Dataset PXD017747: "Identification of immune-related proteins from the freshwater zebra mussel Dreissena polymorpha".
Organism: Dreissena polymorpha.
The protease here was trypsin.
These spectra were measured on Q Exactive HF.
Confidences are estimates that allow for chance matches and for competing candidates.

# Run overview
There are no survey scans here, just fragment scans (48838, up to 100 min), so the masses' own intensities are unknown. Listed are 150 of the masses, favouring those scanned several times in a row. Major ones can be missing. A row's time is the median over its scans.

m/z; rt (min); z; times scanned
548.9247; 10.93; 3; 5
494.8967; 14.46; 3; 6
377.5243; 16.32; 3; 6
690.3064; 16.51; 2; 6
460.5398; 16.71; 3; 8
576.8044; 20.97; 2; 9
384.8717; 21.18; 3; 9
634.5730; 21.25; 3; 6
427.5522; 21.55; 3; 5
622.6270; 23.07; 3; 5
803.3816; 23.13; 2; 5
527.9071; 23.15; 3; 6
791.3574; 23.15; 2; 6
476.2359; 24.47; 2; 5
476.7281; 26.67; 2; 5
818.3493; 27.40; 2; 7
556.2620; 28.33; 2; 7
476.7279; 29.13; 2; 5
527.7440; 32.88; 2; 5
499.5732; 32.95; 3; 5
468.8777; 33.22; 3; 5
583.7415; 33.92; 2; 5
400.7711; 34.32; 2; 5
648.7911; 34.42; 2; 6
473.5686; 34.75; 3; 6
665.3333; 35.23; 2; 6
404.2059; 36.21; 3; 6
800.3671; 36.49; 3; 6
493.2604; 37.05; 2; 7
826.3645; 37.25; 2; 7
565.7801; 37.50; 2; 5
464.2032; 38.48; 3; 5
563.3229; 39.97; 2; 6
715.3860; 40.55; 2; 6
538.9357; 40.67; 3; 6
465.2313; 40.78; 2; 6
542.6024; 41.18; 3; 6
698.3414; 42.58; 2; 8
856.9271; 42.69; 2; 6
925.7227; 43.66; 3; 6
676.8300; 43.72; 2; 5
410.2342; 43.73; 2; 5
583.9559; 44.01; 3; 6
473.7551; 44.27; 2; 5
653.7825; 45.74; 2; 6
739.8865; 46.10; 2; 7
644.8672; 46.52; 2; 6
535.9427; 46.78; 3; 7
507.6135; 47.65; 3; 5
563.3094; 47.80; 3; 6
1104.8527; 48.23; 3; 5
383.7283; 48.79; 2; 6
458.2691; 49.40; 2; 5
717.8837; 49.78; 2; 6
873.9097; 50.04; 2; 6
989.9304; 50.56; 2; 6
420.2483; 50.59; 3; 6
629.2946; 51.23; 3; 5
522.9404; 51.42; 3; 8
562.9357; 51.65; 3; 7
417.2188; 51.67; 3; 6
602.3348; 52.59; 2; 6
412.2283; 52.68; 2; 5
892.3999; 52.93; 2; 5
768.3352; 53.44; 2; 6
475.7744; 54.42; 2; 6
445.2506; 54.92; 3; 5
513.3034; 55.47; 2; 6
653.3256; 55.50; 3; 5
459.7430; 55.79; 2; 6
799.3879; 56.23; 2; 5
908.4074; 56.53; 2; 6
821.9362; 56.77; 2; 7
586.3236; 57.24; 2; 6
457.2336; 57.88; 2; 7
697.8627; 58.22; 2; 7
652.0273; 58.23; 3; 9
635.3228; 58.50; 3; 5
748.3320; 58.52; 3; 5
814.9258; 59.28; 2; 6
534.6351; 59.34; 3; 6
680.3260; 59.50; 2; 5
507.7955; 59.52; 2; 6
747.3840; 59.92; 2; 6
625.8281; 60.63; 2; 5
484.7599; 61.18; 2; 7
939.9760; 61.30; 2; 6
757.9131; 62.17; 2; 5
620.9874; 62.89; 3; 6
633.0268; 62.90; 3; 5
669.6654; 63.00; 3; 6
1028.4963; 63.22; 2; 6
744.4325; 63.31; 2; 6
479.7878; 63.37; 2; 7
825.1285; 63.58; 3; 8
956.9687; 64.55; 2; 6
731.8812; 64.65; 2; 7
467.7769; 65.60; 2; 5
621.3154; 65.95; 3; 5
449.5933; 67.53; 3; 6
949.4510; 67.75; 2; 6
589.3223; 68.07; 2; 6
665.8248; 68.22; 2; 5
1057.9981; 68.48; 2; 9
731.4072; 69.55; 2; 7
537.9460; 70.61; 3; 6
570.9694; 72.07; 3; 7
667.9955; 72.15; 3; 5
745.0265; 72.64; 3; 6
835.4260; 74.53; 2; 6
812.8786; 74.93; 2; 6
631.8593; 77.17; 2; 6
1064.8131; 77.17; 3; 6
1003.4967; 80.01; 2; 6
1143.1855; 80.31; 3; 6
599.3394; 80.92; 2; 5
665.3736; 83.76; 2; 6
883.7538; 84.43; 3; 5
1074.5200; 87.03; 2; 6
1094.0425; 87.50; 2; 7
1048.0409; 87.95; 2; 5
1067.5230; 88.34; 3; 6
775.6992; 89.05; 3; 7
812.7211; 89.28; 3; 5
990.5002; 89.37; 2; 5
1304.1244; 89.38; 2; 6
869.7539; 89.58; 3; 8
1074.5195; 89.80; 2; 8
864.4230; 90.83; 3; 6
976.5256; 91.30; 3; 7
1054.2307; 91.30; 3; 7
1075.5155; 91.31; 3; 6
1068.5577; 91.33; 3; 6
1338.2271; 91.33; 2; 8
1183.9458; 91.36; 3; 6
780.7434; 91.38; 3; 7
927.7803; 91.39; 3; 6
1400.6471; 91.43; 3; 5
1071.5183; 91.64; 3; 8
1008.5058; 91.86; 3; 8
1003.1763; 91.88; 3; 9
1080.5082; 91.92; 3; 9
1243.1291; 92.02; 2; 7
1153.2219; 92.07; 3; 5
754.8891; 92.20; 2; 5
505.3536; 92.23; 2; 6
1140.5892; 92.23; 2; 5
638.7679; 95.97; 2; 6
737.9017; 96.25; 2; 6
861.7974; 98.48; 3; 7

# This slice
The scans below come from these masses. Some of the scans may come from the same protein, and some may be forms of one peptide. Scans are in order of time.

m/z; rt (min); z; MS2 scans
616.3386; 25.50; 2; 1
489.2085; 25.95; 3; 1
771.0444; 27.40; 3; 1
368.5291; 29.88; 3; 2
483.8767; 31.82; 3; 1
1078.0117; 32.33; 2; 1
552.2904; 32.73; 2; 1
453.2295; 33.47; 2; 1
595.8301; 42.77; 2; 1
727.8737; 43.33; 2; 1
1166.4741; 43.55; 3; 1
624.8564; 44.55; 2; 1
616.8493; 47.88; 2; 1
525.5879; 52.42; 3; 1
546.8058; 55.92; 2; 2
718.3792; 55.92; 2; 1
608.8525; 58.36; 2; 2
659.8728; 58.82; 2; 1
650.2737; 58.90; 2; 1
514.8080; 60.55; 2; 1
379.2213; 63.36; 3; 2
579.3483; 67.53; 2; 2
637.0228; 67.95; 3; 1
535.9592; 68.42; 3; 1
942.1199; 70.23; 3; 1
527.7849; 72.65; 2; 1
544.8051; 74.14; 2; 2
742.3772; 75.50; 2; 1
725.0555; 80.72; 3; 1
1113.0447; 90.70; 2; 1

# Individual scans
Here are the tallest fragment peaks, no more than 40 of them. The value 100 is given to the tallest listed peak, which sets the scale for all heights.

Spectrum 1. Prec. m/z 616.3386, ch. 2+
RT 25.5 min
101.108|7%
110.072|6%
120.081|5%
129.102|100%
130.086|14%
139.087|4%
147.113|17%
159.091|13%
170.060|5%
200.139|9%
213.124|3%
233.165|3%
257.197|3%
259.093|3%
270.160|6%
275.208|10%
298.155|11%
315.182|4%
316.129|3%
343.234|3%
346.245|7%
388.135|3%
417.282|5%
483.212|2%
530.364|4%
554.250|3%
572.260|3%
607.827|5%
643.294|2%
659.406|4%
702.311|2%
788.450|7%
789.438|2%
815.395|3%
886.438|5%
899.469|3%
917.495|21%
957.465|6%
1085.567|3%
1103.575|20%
First choice: KWEEELAAKK (0.99)
Protein: Arginine kinase (DPMN_045310, A0A9D4I1A3)
Fragment matches: 101.108 (a1), 129.102 (y1-H2O), 130.086 (y1-NH3), 147.113 (y1), 159.091 (W immonium), 200.139 (internal AK), 257.197 (y2-H2O), 259.093 (internal EE), 275.208 (y2), 298.155 (b2-NH3), 315.182 (b2), 316.129 (internal WE), 346.245 (y3), 388.135 (internal EEE), 417.282 (y4), 530.364 (y5), 607.827 (p-NH3^2), 659.406 (y6), 702.311 (b5), 788.450 (y7), 815.395 (b6), 886.438 (b7), 917.495 (y8), 957.465 (b8), 1085.567 (b9), 1103.575 (y9)

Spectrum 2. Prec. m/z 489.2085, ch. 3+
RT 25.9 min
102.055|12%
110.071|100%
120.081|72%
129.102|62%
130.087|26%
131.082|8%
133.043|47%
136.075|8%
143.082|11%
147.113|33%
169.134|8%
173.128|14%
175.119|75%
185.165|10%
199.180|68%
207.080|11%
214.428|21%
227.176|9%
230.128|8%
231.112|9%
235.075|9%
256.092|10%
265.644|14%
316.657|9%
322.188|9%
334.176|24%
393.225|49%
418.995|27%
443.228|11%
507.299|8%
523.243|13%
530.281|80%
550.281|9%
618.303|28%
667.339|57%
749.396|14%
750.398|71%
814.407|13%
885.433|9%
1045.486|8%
First choice: M(ox)SGEC(cam)AFHHAFR (0.99)
Protein: Aldose 1-epimerase (DPMN_086920, A0A9D4KT75)
Fragment matches: 102.055 (E immonium), 110.071 (H immonium), 120.081 (F immonium), 133.043 (C(cam) immonium), 175.119 (y1), 207.080 (a2), 235.075 (b2), 265.644 (y4^2), 322.188 (y2), 334.176 (y5^2), 393.225 (y3), 443.228 (y7^2), 523.243 (y8^2), 530.281 (y4), 667.339 (y5), 814.407 (y6), 885.433 (y7), 1045.486 (y8)

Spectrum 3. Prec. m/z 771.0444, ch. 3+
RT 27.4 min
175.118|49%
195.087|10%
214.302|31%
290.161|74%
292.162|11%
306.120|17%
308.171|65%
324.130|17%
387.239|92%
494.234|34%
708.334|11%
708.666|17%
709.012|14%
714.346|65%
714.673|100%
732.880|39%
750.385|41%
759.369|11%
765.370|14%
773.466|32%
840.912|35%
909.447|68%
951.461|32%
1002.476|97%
First choice: GIHGEHSESEGGVFDLSNKRR (0.90)
Protein: Arginine kinase (DPMN_045310, A0A9D4I1A3)
Fragment matches: 175.118 (y1), 195.087 (internal HG), 290.161 (b3-H2O), 306.120 (internal HGE-H2O), 308.171 (b3), 324.130 (internal HGE), 387.239 (y6^2), 494.234 (b5), 732.880 (y13^2), 765.370 (p-NH3^3), 773.466 (y6), 840.912 (y15^2), 909.447 (y16^2), 1002.476 (y18^2)

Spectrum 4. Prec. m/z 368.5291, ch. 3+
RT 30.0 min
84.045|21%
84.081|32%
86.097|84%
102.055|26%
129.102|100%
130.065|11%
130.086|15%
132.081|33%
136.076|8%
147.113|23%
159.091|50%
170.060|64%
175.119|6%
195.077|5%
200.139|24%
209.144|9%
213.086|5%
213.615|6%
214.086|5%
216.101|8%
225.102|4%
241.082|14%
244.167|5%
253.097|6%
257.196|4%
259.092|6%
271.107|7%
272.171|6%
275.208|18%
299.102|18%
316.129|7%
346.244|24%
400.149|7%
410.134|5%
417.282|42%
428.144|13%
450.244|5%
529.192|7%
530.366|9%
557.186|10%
Compared with scan 1, this peptide measures about 128.10 Da lighter. The peaks in common include scan 1's y1, y2, y3, y4 and y5.
First choice: WEEELAAKK (0.99)
Protein: Arginine kinase (DPMN_045310, A0A9D4I1A3)
Fragment matches: 84.045 (E-H2O immonium), 84.081 (K-NH3 immonium), 86.097 (L/I immonium), 102.055 (E immonium), 129.102 (y1-H2O), 130.086 (y1-NH3), 147.113 (y1), 159.091 (W immonium), 209.144 (y4^2), 257.196 (y2-H2O), 275.208 (y2), 316.129 (b2), 346.244 (y3), 417.282 (y4), 450.244 (y8-H2O^2), 530.366 (y5)

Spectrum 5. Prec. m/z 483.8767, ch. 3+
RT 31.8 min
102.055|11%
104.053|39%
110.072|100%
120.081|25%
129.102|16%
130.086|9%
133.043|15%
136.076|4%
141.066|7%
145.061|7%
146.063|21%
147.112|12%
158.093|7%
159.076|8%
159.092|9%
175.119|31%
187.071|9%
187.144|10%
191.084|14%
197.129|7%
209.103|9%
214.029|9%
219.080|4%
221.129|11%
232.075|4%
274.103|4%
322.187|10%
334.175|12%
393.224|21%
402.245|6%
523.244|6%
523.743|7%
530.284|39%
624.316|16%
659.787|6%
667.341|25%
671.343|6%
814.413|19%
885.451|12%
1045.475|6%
Against scan 2, the neutral mass is about 16.00 Da lighter. Shared peaks include scan 2's y3, y4, y5, y5^2, y6, y7, y8 and y8^2. Moved by the same mass: that scan's b2 to 219.080.
First choice: MSGEC(cam)AFHHAFR (0.99)
Protein: Aldose 1-epimerase (DPMN_086920, A0A9D4KT75)
Fragment matches: 102.055 (E immonium), 104.053 (M immonium), 110.072 (H immonium), 120.081 (F immonium), 133.043 (C(cam) immonium), 145.061 (internal SG), 158.093 (y1-NH3), 159.076 (internal GE-CO), 175.119 (y1), 187.071 (internal GE), 191.084 (a2), 209.103 (internal HA), 219.080 (b2), 232.075 (internal C(cam)A), 274.103 (internal SGE), 322.187 (y2), 334.175 (y5^2), 393.224 (y3), 523.244 (y8^2), 523.743 (y8^2 iso1), 530.284 (y4), 659.787 (y11^2), 667.341 (y5), 814.413 (y6), 885.451 (y7), 1045.475 (y8)

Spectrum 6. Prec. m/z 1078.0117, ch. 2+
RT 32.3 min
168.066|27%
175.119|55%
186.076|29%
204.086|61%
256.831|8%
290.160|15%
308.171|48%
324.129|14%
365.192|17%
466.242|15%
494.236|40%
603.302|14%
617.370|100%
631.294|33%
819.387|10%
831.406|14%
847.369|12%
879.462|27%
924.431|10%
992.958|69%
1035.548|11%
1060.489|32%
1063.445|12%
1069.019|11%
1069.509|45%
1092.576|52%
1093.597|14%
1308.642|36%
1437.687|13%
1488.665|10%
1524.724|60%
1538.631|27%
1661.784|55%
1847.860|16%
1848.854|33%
Compared with scan 3, the neutral mass is about 156.10 Da lighter. Recurring here: that scan's b3, b5 and y1. Moved by the same mass, divided by the ion's charge: that scan's y6 to 617.370 (y5 here), y16^2 to 831.406 (y15^2 here), y18^2 to 924.431 (y17^2 here).
First choice: GIHGEHSESEGGVFDLSNKR (0.99)
Protein: Arginine kinase (DPMN_045310, A0A9D4I1A3)
Fragment matches: 175.119 (y1), 290.160 (b3-H2O), 308.171 (b3), 324.129 (internal HGE), 365.192 (b4), 466.242 (a5), 494.236 (b5), 603.302 (a6), 617.370 (y5), 631.294 (b6), 831.406 (y15^2), 847.369 (b8), 879.462 (y7), 924.431 (y17^2), 992.958 (y18^2), 1035.548 (y9), 1063.445 (b10), 1069.509 (p-NH3^2), 1092.576 (y10), 1308.642 (y12), 1437.687 (y13), 1524.724 (y14), 1538.631 (b15), 1661.784 (y15), 1847.860 (y17), 1848.854 (y17 iso1)

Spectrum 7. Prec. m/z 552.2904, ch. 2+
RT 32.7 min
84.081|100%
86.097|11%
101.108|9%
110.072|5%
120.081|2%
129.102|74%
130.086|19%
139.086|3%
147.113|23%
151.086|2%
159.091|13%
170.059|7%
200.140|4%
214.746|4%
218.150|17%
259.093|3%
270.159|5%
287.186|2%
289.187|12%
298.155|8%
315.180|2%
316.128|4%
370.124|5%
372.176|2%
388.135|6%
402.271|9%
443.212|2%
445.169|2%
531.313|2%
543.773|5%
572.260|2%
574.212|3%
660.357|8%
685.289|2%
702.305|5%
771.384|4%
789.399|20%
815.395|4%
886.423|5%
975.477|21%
Compared with scan 1, this peptide measures about 128.10 Da lighter. Shared peaks include that scan's b2, b5, b6, b7 and y1. Shifted by that mass: that scan's y3 to 218.150 (y2 here), y4 to 289.187 (y3 here), y5 to 402.271 (y4 here), y6 to 531.313 (y5 here), y7 to 660.357 (y6 here).
First choice: KWEEELAAK (0.99)
Protein: Arginine kinase (DPMN_045310, A0A9D4I1A3)
Fragment matches: 84.081 (K-NH3 immonium), 86.097 (L/I immonium), 101.108 (a1), 129.102 (y1-H2O), 130.086 (y1-NH3), 147.113 (y1), 159.091 (W immonium), 200.140 (y2-H2O), 218.150 (y2), 259.093 (internal EE), 287.186 (a2), 289.187 (y3), 298.155 (b2-NH3), 315.180 (b2), 316.128 (internal WE), 370.124 (internal EEE-H2O), 372.176 (internal EEL), 388.135 (internal EEE), 402.271 (y4), 443.212 (internal EELA), 445.169 (internal WEE), 531.313 (y5), 543.773 (p-NH3^2), 574.212 (internal WEEE), 660.357 (y6), 685.289 (b5-NH3), 702.305 (b5), 771.384 (y7-H2O), 789.399 (y7), 815.395 (b6), 886.423 (b7), 975.477 (y8)

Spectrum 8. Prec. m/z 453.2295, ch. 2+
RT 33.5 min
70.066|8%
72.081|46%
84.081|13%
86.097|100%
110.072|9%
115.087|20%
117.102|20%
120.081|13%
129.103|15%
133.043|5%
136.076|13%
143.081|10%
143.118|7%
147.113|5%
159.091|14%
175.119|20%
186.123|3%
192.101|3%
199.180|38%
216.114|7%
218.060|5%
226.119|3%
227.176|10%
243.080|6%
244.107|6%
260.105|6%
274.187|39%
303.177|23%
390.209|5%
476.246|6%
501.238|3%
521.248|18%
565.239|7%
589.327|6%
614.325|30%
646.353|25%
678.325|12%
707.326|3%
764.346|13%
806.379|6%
First choice: VC(cam)GLSDVR (0.99)
Protein: Peroxidase (DPMN_172076, A0A9D4E0B5)
Fragment matches: 72.081 (V immonium), 86.097 (L/I immonium), 133.043 (C(cam) immonium), 175.119 (y1), 218.060 (internal C(cam)G), 260.105 (b2), 274.187 (y2), 476.246 (y4), 589.327 (y5), 646.353 (y6), 806.379 (y7)

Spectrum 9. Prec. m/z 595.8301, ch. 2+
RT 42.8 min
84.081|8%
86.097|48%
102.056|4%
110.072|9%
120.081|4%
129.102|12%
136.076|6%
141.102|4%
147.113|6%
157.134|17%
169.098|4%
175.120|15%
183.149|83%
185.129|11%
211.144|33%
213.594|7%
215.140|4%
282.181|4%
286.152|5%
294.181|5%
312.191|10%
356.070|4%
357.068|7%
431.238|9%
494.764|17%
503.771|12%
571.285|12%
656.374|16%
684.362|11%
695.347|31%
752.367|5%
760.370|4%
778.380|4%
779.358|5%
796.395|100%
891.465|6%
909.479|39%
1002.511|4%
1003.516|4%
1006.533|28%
First choice: IAPLTTYQQR (0.99)
Protein: Counting factor associated protein D (DPMN_137614, A0A9D4JHU1)
Fragment matches: 86.097 (L/I immonium), 136.076 (Y immonium), 141.102 (internal AP-CO), 157.134 (a2), 169.098 (internal AP), 175.120 (y1), 183.149 (internal PL-CO), 185.129 (b2), 211.144 (internal PL), 215.140 (internal LT), 282.181 (b3), 286.152 (y2-NH3), 294.181 (internal PLT-H2O), 312.191 (internal PLT), 431.238 (y3), 494.764 (y8-H2O^2), 503.771 (y8^2), 695.347 (y5), 778.380 (y6-H2O), 796.395 (y6), 891.465 (y7-H2O), 909.479 (y7), 1006.533 (y8)

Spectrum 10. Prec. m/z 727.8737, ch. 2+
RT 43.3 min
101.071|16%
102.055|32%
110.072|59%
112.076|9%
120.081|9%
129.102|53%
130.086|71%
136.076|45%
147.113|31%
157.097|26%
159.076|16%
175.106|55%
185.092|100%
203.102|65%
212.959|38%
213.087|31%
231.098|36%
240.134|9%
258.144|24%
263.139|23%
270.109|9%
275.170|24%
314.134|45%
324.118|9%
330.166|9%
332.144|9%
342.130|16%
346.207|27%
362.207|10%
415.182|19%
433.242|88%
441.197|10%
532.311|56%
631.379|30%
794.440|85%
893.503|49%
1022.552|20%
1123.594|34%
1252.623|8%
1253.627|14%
First choice: TTETEVYVVSAQK (0.99)
Protein: histidine--tRNA ligase (DPMN_108081, A0A9D4K8E4)
Fragment matches: 101.071 (Q immonium), 102.055 (E immonium), 129.102 (y1-H2O), 130.086 (y1-NH3), 136.076 (Y immonium), 147.113 (y1), 159.076 (internal SA), 175.106 (a2), 185.092 (b2-H2O), 203.102 (b2), 213.087 (internal TE-H2O), 231.098 (internal TE), 258.144 (y2-NH3), 263.139 (internal VY), 275.170 (y2), 314.134 (b3-H2O), 330.166 (internal TEV), 332.144 (b3), 346.207 (y3), 362.207 (internal VYV), 415.182 (b4-H2O), 433.242 (y4), 532.311 (y5), 631.379 (y6), 794.440 (y7), 893.503 (y8), 1022.552 (y9), 1123.594 (y10), 1252.623 (y11)

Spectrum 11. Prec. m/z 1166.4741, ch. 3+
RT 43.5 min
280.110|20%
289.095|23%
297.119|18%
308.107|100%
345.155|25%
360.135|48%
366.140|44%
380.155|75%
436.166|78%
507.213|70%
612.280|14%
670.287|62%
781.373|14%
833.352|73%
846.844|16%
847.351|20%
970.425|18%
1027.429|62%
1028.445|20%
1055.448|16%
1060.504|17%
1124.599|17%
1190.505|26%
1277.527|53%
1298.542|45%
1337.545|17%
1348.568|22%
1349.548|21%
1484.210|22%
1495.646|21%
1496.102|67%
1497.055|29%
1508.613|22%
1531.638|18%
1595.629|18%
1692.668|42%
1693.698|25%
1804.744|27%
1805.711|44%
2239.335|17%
First choice: FC(cam)QAPSNVRPC(cam)EDEN(deam)PSC(cam)ASYGHYYC(cam)EAK (0.90); alternatively FC(cam)QAPSNVRPC(cam)EDENPSC(cam)ASYGHYYC(cam)EAK selected as M+1 (0.05)
Protein: Uncharacterized protein (DPMN_103554, A0A9D4K0X2)
Fragment matches (top candidate): 280.110 (a2), 289.095 (internal C(cam)Q), 308.107 (b2), 360.135 (internal C(cam)QA), 436.166 (b3), 670.287 (y5), 833.352 (y6), 846.844 (y14^2), 847.351 (y14^2 iso1), 970.425 (y7), 1027.429 (y8), 1060.504 (b9), 1190.505 (y9), 1277.527 (y10), 1348.568 (y11), 1496.102 (b25^2), 1508.613 (y12), 1531.638 (y26^2), 1595.629 (y13), 1692.668 (y14), 1805.711 (b15)

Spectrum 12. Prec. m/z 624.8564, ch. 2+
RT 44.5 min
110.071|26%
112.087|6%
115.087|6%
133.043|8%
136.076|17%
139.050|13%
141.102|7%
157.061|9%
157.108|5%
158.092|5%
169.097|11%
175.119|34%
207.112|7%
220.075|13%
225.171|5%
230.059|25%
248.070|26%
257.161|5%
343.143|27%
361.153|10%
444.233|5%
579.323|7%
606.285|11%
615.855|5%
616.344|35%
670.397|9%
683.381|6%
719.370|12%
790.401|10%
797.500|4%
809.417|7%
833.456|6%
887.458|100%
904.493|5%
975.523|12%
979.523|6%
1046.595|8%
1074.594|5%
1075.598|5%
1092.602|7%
First choice: RLGLTEYAAVR (0.99)
Protein: Arginine kinase (DPMN_045310, A0A9D4I1A3)
Fragment matches: 112.087 (R-NH3 immonium), 136.076 (Y immonium), 157.108 (y1-H2O), 158.092 (y1-NH3), 175.119 (y1), 257.161 (y2-NH3), 444.233 (b8-NH3^2), 579.323 (y5), 615.855 (p-H2O^2), 616.344 (p-NH3^2), 670.397 (b6), 809.417 (y7), 833.456 (b7), 887.458 (b8-NH3), 904.493 (b8), 975.523 (b9), 979.523 (y9), 1046.595 (a10), 1074.594 (b10), 1075.598 (y10-NH3), 1092.602 (y10)
Looks chimeric with: C(cam)SIPALSENTR [z=2] - 248.070 (b2), 361.153 (b3), 606.285 (y5), 719.370 (y6), 790.401 (y7)

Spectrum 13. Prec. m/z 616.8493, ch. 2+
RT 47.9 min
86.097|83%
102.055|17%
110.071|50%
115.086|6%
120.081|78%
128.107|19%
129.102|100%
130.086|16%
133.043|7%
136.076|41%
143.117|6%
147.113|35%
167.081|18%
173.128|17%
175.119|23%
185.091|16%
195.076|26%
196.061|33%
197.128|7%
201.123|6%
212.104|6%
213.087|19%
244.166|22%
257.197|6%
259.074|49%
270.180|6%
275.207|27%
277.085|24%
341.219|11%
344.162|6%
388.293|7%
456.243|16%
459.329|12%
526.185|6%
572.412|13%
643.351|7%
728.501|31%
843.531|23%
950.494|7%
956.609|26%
First choice: EM(ox)LDGVLAIKK (0.99)
Protein: Arginine kinase (DPMN_045310, A0A9D4I1A3)
Fragment matches: 86.097 (L/I immonium), 102.055 (a1), 129.102 (y1-H2O), 130.086 (y1-NH3), 147.113 (y1), 213.087 (b2-CH4SO), 257.197 (y2-H2O), 259.074 (b2-H2O), 270.180 (internal GVL), 275.207 (y2), 277.085 (b2), 341.219 (internal GVLA), 388.293 (y3), 459.329 (y4), 572.412 (y5), 728.501 (y7), 843.531 (y8), 956.609 (y9)

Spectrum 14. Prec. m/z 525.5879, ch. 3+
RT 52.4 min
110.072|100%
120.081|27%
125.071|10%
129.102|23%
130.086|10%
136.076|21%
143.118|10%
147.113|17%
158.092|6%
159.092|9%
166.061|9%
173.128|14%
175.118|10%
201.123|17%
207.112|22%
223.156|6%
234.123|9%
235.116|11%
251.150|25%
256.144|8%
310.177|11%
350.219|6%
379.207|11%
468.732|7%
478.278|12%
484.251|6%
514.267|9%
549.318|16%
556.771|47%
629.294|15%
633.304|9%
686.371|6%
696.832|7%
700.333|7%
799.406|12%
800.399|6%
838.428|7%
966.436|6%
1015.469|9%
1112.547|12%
First choice: ISFDPGSNKN(deam)GFYK (0.98)
Protein: Macroglobulin domain-containing protein (DPMN_187125, A0A9D4DNF5)
Fragment matches: 120.081 (F immonium), 129.102 (y1-H2O), 130.086 (y1-NH3), 136.076 (Y immonium), 147.113 (y1), 173.128 (a2), 201.123 (b2), 310.177 (y2), 484.251 (internal PGSNK), 514.267 (y4), 556.771 (y10^2), 629.294 (y5), 633.304 (b12^2), 1112.547 (y10)

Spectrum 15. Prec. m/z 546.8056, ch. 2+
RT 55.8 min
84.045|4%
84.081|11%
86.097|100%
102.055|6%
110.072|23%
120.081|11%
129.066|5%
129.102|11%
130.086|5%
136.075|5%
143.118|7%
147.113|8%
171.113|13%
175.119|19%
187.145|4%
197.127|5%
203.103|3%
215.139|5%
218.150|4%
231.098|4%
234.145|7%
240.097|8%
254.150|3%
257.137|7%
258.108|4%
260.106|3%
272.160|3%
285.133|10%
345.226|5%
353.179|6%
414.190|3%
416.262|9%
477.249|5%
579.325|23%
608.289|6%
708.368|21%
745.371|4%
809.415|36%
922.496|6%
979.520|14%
Compared with scan 12, the neutral mass is about 156.10 Da lighter. Recurring here: scan 12's y1, y5, y7 and y9.
First choice: LGLTEYAAVR (0.99)
Protein: Arginine kinase (DPMN_045310, A0A9D4I1A3)
Fragment matches: 84.045 (E-H2O immonium), 86.097 (L/I immonium), 102.055 (E immonium), 136.075 (Y immonium), 143.118 (a2), 171.113 (b2), 175.119 (y1), 187.145 (internal LT-CO), 197.127 (internal LT-H2O), 203.103 (internal TE-CO), 215.139 (internal LT), 231.098 (internal TE), 254.150 (internal GLT-H2O), 272.160 (internal GLT), 345.226 (y3), 416.262 (y4), 579.325 (y5), 708.368 (y6), 809.415 (y7), 922.496 (y8), 979.520 (y9)

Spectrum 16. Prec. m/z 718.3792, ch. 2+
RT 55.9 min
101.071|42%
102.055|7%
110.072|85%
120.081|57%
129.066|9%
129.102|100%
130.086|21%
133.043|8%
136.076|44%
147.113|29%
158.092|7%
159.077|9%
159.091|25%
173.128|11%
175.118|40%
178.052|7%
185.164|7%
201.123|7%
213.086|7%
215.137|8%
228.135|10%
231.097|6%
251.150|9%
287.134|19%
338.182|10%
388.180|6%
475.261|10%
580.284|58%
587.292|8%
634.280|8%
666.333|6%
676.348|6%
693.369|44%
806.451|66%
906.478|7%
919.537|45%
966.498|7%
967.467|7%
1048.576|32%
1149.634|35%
First choice: TGQTEILIGNAYR (0.99)
Protein: BAR domain-containing protein (DPMN_151353, A0A9D4J782)
Fragment matches: 101.071 (Q immonium), 102.055 (E immonium), 136.076 (Y immonium), 158.092 (y1-NH3), 159.077 (b2), 175.118 (y1), 213.086 (internal TE-H2O), 231.097 (internal TE), 287.134 (b3), 338.182 (y2), 388.180 (b4), 580.284 (y5), 676.348 (y6-NH3), 693.369 (y6), 806.451 (y7), 919.537 (y8), 1048.576 (y9), 1149.634 (y10)

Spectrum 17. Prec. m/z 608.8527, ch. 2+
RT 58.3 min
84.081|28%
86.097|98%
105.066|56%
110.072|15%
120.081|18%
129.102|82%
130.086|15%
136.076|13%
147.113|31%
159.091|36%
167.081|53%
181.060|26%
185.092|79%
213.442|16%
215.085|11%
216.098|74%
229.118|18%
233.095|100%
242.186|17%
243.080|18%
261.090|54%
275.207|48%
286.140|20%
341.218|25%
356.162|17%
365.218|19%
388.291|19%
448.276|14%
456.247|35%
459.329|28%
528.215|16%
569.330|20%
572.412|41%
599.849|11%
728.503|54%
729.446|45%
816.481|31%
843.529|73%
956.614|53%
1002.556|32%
Against scan 13, the neutral mass is about 15.99 Da lighter. Recurring here: scan 13's y1, y2, y3, y4, y5, y7, y8 and y9. Moved by the same mass: that scan's b2 to 261.090.
First choice: EMLDGVLAIKK (0.99)
Protein: Arginine kinase (DPMN_045310, A0A9D4I1A3)
Fragment matches: 84.081 (K-NH3 immonium), 86.097 (L/I immonium), 129.102 (y1-H2O), 130.086 (y1-NH3), 147.113 (y1), 229.118 (internal LD), 233.095 (a2), 242.186 (internal IK), 243.080 (b2-H2O), 261.090 (b2), 275.207 (y2), 286.140 (internal LDG), 341.218 (internal GVLA), 356.162 (b3-H2O), 388.291 (y3), 459.329 (y4), 528.215 (b5-H2O), 572.412 (y5), 599.849 (p-H2O^2), 728.503 (y7), 843.529 (y8), 956.614 (y9)
Looks chimeric with: SQWSPALTISK [z=2] - 216.098 (b2), 448.276 (y4), 729.446 (y7), 816.481 (y8), 1002.556 (y9)

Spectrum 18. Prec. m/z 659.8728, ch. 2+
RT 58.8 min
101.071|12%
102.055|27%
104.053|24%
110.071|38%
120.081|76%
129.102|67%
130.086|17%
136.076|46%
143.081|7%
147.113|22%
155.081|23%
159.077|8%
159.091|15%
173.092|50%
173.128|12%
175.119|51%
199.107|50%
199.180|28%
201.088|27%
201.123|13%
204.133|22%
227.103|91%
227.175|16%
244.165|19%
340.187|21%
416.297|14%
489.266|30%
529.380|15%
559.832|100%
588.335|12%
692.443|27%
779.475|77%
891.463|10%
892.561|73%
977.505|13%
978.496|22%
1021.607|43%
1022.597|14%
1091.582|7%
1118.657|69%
First choice: AEPELSYLLKR (0.99)
Protein: EF-hand domain-containing protein (DPMN_067769, A0A9D3YXX2)
Fragment matches: 102.055 (E immonium), 136.076 (Y immonium), 173.092 (a2), 173.128 (internal LS-CO), 175.119 (y1), 199.107 (internal EP-CO), 199.180 (internal LL-CO), 201.088 (b2), 201.123 (internal LS), 227.103 (internal EP), 227.175 (internal LL), 340.187 (internal PEL), 416.297 (y3), 529.380 (y4), 559.832 (y9^2), 692.443 (y5), 779.475 (y6), 892.561 (y7), 1021.607 (y8), 1118.657 (y9)

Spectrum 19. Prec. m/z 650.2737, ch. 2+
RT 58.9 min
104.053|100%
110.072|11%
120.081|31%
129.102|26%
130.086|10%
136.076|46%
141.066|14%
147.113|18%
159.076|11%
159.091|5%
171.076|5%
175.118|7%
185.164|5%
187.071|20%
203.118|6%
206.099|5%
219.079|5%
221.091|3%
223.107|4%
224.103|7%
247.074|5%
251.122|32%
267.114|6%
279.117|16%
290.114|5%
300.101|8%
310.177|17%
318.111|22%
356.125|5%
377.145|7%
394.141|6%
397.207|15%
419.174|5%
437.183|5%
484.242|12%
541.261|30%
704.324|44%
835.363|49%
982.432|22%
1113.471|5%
First choice: ADMFMYGSSYK (0.99)
Protein: Counting factor associated protein D (DPMN_137614, A0A9D4JHU1)
Fragment matches: 104.053 (M immonium), 120.081 (F immonium), 129.102 (y1-H2O), 130.086 (y1-NH3), 136.076 (Y immonium), 147.113 (y1), 159.076 (a2), 187.071 (b2), 219.079 (internal DM-CO), 221.091 (internal YG), 247.074 (internal DM), 251.122 (internal MF-CO), 279.117 (internal MF), 290.114 (a3), 300.101 (b3-H2O), 310.177 (y2), 318.111 (b3), 394.141 (internal DMF), 397.207 (y3), 484.242 (y4), 541.261 (y5), 704.324 (y6), 835.363 (y7), 982.432 (y8), 1113.471 (y9)

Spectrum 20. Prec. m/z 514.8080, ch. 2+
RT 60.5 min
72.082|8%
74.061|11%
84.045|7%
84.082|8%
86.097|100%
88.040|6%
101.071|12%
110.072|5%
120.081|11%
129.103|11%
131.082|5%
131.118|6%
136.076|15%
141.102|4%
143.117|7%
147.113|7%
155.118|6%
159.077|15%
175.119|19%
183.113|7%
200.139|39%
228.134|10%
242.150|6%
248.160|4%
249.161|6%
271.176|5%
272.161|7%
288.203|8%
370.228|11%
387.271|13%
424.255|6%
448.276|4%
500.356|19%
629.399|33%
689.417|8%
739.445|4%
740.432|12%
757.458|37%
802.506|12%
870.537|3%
First choice: TGLQEIVLR (0.99)
Protein: EF-hand domain-containing protein (DPMN_067769, A0A9D3YXX2)
Fragment matches: 72.082 (V immonium), 74.061 (a1), 84.045 (E-H2O immonium), 86.097 (L/I immonium), 101.071 (Q immonium), 131.082 (a2), 159.077 (b2), 175.119 (y1), 242.150 (internal LQ), 271.176 (y2-NH3), 272.161 (b3), 288.203 (y2), 370.228 (y6-H2O^2), 387.271 (y3), 500.356 (y4), 629.399 (y5), 739.445 (y6-H2O), 740.432 (y6-NH3), 757.458 (y6), 870.537 (y7)

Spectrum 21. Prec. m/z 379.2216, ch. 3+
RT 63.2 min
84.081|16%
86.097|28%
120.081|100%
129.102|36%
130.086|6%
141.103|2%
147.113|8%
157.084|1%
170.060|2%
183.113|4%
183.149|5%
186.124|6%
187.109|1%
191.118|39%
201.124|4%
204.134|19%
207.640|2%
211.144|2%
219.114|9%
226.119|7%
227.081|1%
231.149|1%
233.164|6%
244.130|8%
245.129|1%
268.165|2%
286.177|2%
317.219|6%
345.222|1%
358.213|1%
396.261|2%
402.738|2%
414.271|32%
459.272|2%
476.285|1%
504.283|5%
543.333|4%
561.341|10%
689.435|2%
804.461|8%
First choice: KDEHIVPIGK (0.95)
Protein: Anaphase-promoting complex subunit 15 (DPMN_116110, A0A9D4QT41)
Fragment matches: 84.081 (K-NH3 immonium), 86.097 (L/I immonium), 129.102 (y1-H2O), 130.086 (y1-NH3), 147.113 (y1), 186.124 (y2-H2O), 187.109 (y2-NH3), 204.134 (y2), 207.640 (y4^2), 226.119 (b2-H2O), 244.130 (b2), 268.165 (internal PIG), 317.219 (y3), 396.261 (y4-H2O), 414.271 (y4), 504.283 (y9^2)

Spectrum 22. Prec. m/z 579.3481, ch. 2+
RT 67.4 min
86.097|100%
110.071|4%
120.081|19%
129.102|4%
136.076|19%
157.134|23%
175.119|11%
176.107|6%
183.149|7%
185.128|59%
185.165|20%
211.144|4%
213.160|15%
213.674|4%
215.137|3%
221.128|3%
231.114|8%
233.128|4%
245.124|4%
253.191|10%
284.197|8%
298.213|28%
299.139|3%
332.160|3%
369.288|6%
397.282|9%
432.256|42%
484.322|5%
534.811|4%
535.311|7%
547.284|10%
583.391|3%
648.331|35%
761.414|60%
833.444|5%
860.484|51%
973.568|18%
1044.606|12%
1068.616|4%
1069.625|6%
First choice: IAIVITDGLSR (0.99)
Protein: Uncharacterized protein (DPMN_103554, A0A9D4K0X2)
Fragment matches: 86.097 (L/I immonium), 157.134 (a2), 175.119 (y1), 185.128 (b2), 185.165 (internal IV-CO), 213.160 (internal IV), 215.137 (internal IT), 245.124 (y2-NH3), 284.197 (internal AIV), 298.213 (b3), 369.288 (a4), 397.282 (b4), 432.256 (y4), 547.284 (y5), 648.331 (y6), 761.414 (y7), 860.484 (y8), 973.568 (y9), 1044.606 (y10)

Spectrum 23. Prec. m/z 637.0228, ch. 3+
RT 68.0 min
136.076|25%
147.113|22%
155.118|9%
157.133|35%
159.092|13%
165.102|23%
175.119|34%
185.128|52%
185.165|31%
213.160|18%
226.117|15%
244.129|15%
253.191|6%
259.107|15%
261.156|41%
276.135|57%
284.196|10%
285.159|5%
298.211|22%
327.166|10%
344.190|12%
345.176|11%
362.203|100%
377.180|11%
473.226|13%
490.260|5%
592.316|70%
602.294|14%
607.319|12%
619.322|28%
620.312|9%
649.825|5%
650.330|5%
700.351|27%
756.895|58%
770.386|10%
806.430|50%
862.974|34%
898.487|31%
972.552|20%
Compared with scan 22, this peptide measures about 751.36 Da heavier. Shared peaks include scan 22's b2, b3 and y1.
First choice: IAIVITDGLSRYPAYTR (0.99)
Protein: Uncharacterized protein (DPMN_103554, A0A9D4K0X2)
Fragment matches: 136.076 (Y immonium), 157.133 (a2), 175.119 (y1), 185.128 (b2), 185.165 (internal IV-CO), 213.160 (internal IV), 284.196 (internal AIV), 298.211 (b3), 377.180 (y6-NH3^2), 592.316 (y10^2), 607.319 (y5), 649.825 (y11^2), 650.330 (y11^2 iso1), 700.351 (y12^2), 756.895 (y13^2), 770.386 (y6), 806.430 (y14^2), 862.974 (y15^2), 898.487 (y16^2)

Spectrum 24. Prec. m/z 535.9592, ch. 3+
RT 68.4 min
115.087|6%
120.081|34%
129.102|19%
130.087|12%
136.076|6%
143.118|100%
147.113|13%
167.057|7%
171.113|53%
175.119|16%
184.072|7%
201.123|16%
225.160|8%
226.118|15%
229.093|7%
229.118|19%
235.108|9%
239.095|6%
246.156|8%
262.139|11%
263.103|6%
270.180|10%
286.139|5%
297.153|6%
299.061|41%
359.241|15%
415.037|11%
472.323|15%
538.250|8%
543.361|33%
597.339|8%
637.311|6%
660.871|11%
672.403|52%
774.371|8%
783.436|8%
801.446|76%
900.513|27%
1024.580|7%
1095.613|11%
First choice: GLDPQAADKIGFFVK (0.90)
Protein: histidine--tRNA ligase (DPMN_108081, A0A9D4K8E4)
Fragment matches: 120.081 (F immonium), 129.102 (y1-H2O), 130.087 (y1-NH3), 143.118 (a2), 147.113 (y1), 171.113 (b2), 286.139 (b3), 297.153 (internal PQA), 597.339 (y5), 660.871 (y12^2), 1024.580 (y9), 1095.613 (y10)
Looks chimeric with: GLVEEALLAR [z=2] - 175.119 (y1), 246.156 (y2), 270.180 (b3), 359.241 (y3), 472.323 (y4), 543.361 (y5), 672.403 (y6), 801.446 (y7), 900.513 (y8)

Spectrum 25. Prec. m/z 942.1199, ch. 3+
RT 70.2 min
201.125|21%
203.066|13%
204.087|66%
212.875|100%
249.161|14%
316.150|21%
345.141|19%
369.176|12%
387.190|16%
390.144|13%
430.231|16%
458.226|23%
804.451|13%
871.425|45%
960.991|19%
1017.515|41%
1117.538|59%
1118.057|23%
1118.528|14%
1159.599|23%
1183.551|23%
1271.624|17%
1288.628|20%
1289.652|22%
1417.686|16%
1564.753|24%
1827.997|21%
First choice: AASDLMAENQNLFEEAATQREEVQK selected as M+2 (0.90)
Protein: Laminin subunit gamma-1 (DPMN_151624, A0A9D4J6N7)
Fragment matches: 316.150 (internal SDL), 345.141 (b4), 430.231 (a5), 458.226 (b5), 1017.515 (y8), 1117.538 (y19^2), 1159.599 (y10), 1271.624 (y11-NH3), 1288.628 (y11), 1417.686 (y12), 1564.753 (y13)

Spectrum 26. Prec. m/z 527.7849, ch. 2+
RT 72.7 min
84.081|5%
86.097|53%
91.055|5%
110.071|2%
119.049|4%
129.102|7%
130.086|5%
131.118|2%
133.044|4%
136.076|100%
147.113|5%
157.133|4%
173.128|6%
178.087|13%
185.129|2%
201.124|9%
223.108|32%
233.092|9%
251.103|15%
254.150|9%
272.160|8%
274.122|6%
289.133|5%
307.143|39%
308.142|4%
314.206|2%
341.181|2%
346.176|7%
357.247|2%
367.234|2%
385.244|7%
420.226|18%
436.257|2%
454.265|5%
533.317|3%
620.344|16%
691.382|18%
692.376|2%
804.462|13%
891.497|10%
First choice: YSLASLLC(cam)K (0.99)
Protein: Peroxidase (DPMN_172076, A0A9D4E0B5)
Fragment matches: 84.081 (K-NH3 immonium), 86.097 (L/I immonium), 129.102 (y1-H2O), 130.086 (y1-NH3), 133.044 (C(cam) immonium), 136.076 (Y immonium), 147.113 (y1), 157.133 (internal LA-CO), 173.128 (internal SL-CO), 185.129 (internal LA), 201.124 (internal SL), 223.108 (a2), 233.092 (b2-H2O), 251.103 (b2), 254.150 (internal SLA-H2O), 272.160 (internal SLA), 274.122 (internal LC(cam)), 289.133 (y2-H2O), 307.143 (y2), 314.206 (internal SLL), 346.176 (b3-H2O), 385.244 (internal LASL), 420.226 (y3), 533.317 (y4), 620.344 (y5), 691.382 (y6), 804.462 (y7), 891.497 (y8)

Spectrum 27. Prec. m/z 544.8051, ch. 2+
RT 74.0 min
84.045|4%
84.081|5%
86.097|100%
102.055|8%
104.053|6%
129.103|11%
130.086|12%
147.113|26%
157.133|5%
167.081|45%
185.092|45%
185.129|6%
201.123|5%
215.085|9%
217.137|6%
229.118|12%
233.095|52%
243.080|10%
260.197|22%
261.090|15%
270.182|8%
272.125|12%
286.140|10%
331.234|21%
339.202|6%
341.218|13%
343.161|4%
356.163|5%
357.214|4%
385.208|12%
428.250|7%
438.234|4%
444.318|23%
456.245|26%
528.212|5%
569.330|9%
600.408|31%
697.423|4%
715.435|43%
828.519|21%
Against scan 17, this peptide measures about 128.10 Da lighter. Shared peaks include that scan's b2 and y1. Shifted by that mass: scan 17's y3 to 260.197 (y2 here), y4 to 331.234 (y3 here), y5 to 444.318 (y4 here), y7 to 600.408 (y6 here), y8 to 715.435 (y7 here).
First choice: EMLDGVLAIK (0.99)
Protein: Arginine kinase (DPMN_045310, A0A9D4I1A3)
Fragment matches: 84.045 (E-H2O immonium), 84.081 (K-NH3 immonium), 86.097 (L/I immonium), 102.055 (a1), 104.053 (M immonium), 129.103 (y1-H2O), 130.086 (y1-NH3), 147.113 (y1), 157.133 (internal LA-CO), 185.129 (internal LA), 201.123 (internal LD-CO), 229.118 (internal LD), 233.095 (a2), 243.080 (b2-H2O), 260.197 (y2), 261.090 (b2), 270.182 (internal GVL), 272.125 (internal DGV), 286.140 (internal LDG), 331.234 (y3), 341.218 (internal GVLA), 356.163 (b3-H2O), 385.208 (internal LDGV), 444.318 (y4), 528.212 (b5-H2O), 600.408 (y6), 697.423 (y7-H2O), 715.435 (y7), 828.519 (y8)

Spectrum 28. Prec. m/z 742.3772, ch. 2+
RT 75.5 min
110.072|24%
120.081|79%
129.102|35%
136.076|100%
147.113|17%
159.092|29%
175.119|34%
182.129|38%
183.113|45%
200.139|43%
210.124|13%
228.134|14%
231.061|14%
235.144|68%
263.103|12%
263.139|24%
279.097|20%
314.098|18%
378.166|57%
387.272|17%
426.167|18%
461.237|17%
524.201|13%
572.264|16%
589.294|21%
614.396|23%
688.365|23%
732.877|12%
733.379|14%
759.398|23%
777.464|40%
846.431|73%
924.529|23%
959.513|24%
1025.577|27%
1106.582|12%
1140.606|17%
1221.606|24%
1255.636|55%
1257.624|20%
First choice: VYDFLSAVQDQAK (0.99)
Protein: alpha-mannosidase (DPMN_035724, A0A9D4M9P2)
Fragment matches: 120.081 (F immonium), 129.102 (y1-H2O), 136.076 (Y immonium), 147.113 (y1), 200.139 (y2-H2O), 228.134 (internal VQ), 235.144 (a2), 263.103 (internal DF), 263.139 (b2), 279.097 (internal YD), 378.166 (b3), 426.167 (internal YDF), 461.237 (y4), 572.264 (y5-NH3), 589.294 (y5), 688.365 (y6), 733.379 (p-H2O^2), 759.398 (y7), 846.431 (y8), 959.513 (y9), 1106.582 (y10), 1221.606 (y11)

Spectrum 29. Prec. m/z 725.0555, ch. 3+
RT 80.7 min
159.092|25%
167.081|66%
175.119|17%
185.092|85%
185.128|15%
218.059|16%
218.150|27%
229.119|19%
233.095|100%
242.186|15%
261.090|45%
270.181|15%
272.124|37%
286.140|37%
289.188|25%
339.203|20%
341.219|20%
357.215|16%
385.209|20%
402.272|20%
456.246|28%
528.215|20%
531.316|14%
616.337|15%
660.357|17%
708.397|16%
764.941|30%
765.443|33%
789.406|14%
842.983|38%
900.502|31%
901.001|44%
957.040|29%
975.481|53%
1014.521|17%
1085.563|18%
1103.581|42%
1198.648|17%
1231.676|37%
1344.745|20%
Relative to scan 17, this peptide measures about 956.45 Da heavier. Shared peaks include scan 17's b2. Moved by the same mass: that scan's y1 to 1103.581 (y9 here), y2 to 1231.676 (y10 here), y3 to 1344.745 (y11 here).
First choice: EMLDGVLAIKKWEEELAAK (0.99)
Protein: Arginine kinase (DPMN_045310, A0A9D4I1A3)
Fragment matches: 159.092 (W immonium), 185.128 (internal LA), 218.150 (y2), 229.119 (internal LD), 233.095 (a2), 242.186 (internal IK), 261.090 (b2), 270.181 (internal GVL), 272.124 (internal DGV), 286.140 (internal LDG), 289.188 (y3), 341.219 (internal GVLA), 385.209 (internal LDGV), 402.272 (y4), 528.215 (b5-H2O), 531.316 (y5), 616.337 (y10^2), 660.357 (y6), 708.397 (y12^2), 764.941 (y13^2), 765.443 (y13^2 iso1), 789.406 (y7), 842.983 (y15^2), 900.502 (y16^2), 901.001 (y16^2 iso1), 957.040 (y17^2), 975.481 (y8), 1085.563 (y9-H2O), 1103.581 (y9), 1231.676 (y10), 1344.745 (y11)

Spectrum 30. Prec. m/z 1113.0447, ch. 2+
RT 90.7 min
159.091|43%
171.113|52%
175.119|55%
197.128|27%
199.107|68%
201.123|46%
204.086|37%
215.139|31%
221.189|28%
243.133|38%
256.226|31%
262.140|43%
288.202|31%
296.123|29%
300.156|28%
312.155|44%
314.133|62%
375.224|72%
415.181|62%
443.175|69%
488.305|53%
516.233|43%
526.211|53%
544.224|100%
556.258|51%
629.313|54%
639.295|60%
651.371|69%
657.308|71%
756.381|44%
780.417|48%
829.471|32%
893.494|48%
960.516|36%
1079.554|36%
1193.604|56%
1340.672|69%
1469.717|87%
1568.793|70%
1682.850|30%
First choice: TPTDELVEFNADIEYILDK (0.99)
Protein: Uncharacterized protein (DPMN_105040, A0A9D4K0K3)
Fragment matches: 171.113 (a2), 199.107 (b2), 215.139 (internal EL-CO), 243.133 (internal EL), 262.140 (y2), 296.123 (internal PTD-H2O), 300.156 (b3), 314.133 (internal PTD), 375.224 (y3), 415.181 (b4), 443.175 (internal PTDE), 488.305 (y4), 516.233 (a5), 526.211 (b5-H2O), 544.224 (b5), 556.258 (internal PTDEL), 629.313 (a6), 639.295 (b6-H2O), 651.371 (y5), 657.308 (b6), 756.381 (b7), 780.417 (y6), 893.494 (y7), 1079.554 (y9), 1193.604 (y10), 1340.672 (y11), 1469.717 (y12), 1568.793 (y13)

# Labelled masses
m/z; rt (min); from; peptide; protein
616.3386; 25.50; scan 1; KWEEELAAKK; Arginine kinase (A0A9D4I1A3)
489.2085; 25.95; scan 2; M(ox)SGEC(cam)AFHHAFR; Aldose 1-epimerase (A0A9D4KT75)
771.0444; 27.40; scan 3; GIHGEHSESEGGVFDLSNKRR; Arginine kinase (A0A9D4I1A3)
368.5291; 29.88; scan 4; WEEELAAKK; Arginine kinase (A0A9D4I1A3)
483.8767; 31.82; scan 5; MSGEC(cam)AFHHAFR; Aldose 1-epimerase (A0A9D4KT75)
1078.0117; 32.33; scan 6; GIHGEHSESEGGVFDLSNKR; Arginine kinase (A0A9D4I1A3)
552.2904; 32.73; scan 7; KWEEELAAK; Arginine kinase (A0A9D4I1A3)
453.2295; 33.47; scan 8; VC(cam)GLSDVR; Peroxidase (A0A9D4E0B5)
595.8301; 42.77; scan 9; IAPLTTYQQR; Counting factor associated protein D (A0A9D4JHU1)
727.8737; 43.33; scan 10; TTETEVYVVSAQK; histidine--tRNA ligase (A0A9D4K8E4)
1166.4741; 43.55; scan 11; FC(cam)QAPSNVRPC(cam)EDEN(deam)PSC(cam)ASYGHYYC(cam)EAK; Uncharacterized protein (A0A9D4K0X2)
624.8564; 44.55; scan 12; RLGLTEYAAVR; Arginine kinase (A0A9D4I1A3)
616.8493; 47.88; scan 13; EM(ox)LDGVLAIKK; Arginine kinase (A0A9D4I1A3)
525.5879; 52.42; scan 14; ISFDPGSNKN(deam)GFYK; Macroglobulin domain-containing protein (A0A9D4DNF5)
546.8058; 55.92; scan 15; LGLTEYAAVR; Arginine kinase (A0A9D4I1A3)
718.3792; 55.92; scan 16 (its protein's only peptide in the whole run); TGQTEILIGNAYR; BAR domain-containing protein (A0A9D4J782) (rests on one peptide)
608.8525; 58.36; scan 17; EMLDGVLAIKK; Arginine kinase (A0A9D4I1A3)
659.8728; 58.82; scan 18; AEPELSYLLKR; EF-hand domain-containing protein (A0A9D3YXX2)
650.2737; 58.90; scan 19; ADMFMYGSSYK; Counting factor associated protein D (A0A9D4JHU1)
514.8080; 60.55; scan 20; TGLQEIVLR; EF-hand domain-containing protein (A0A9D3YXX2)
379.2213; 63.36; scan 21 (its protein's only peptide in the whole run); KDEHIVPIGK; Anaphase-promoting complex subunit 15 (A0A9D4QT41) (rests on one peptide)
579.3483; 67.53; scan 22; IAIVITDGLSR; Uncharacterized protein (A0A9D4K0X2)
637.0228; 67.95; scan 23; IAIVITDGLSRYPAYTR; Uncharacterized protein (A0A9D4K0X2)
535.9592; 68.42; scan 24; GLDPQAADKIGFFVK; histidine--tRNA ligase (A0A9D4K8E4)
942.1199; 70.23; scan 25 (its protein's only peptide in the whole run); AASDLMAENQNLFEEAATQREEVQK selected as M+2; Laminin subunit gamma-1 (A0A9D4J6N7) (rests on one peptide)
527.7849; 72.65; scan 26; YSLASLLC(cam)K; Peroxidase (A0A9D4E0B5)
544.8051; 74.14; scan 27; EMLDGVLAIK; Arginine kinase (A0A9D4I1A3)
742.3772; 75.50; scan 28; VYDFLSAVQDQAK; alpha-mannosidase (A0A9D4M9P2)
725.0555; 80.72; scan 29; EMLDGVLAIKKWEEELAAK; Arginine kinase (A0A9D4I1A3)
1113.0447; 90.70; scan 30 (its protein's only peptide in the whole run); TPTDELVEFNADIEYILDK; Uncharacterized protein (A0A9D4K0K3) (rests on one peptide)

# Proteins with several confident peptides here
- Scans 1, 3, 4, 6, 7, 12, 13, 15, 17, 27 and 29: 10 peptides of Arginine kinase (DPMN_045310, A0A9D4I1A3). These scans cover residues 715-765 of its 765 residues.
- Scans 8 and 26: 2 peptides of Peroxidase (DPMN_172076, A0A9D4E0B5). These scans cover residues 248-255 and 346-354 of its 425 residues.
- Scans 9 and 19: 2 peptides of Counting factor associated protein D (DPMN_137614, A0A9D4JHU1). These scans cover residues 84-104 of its 553 residues.
- Scans 10 and 24: 2 peptides of histidine--tRNA ligase (DPMN_108081, A0A9D4K8E4). These scans cover residues 258-272 and 413-425 of its 515 residues.
- Scans 11, 22 and 23: 3 peptides of Uncharacterized protein (DPMN_103554, A0A9D4K0X2). These scans cover residues 309-325 and 438-466 of its 595 residues.
- Scans 18 and 20: 2 peptides of EF-hand domain-containing protein (DPMN_067769, A0A9D3YXX2). These scans cover residues 5-15 and 86-94 of its 231 residues.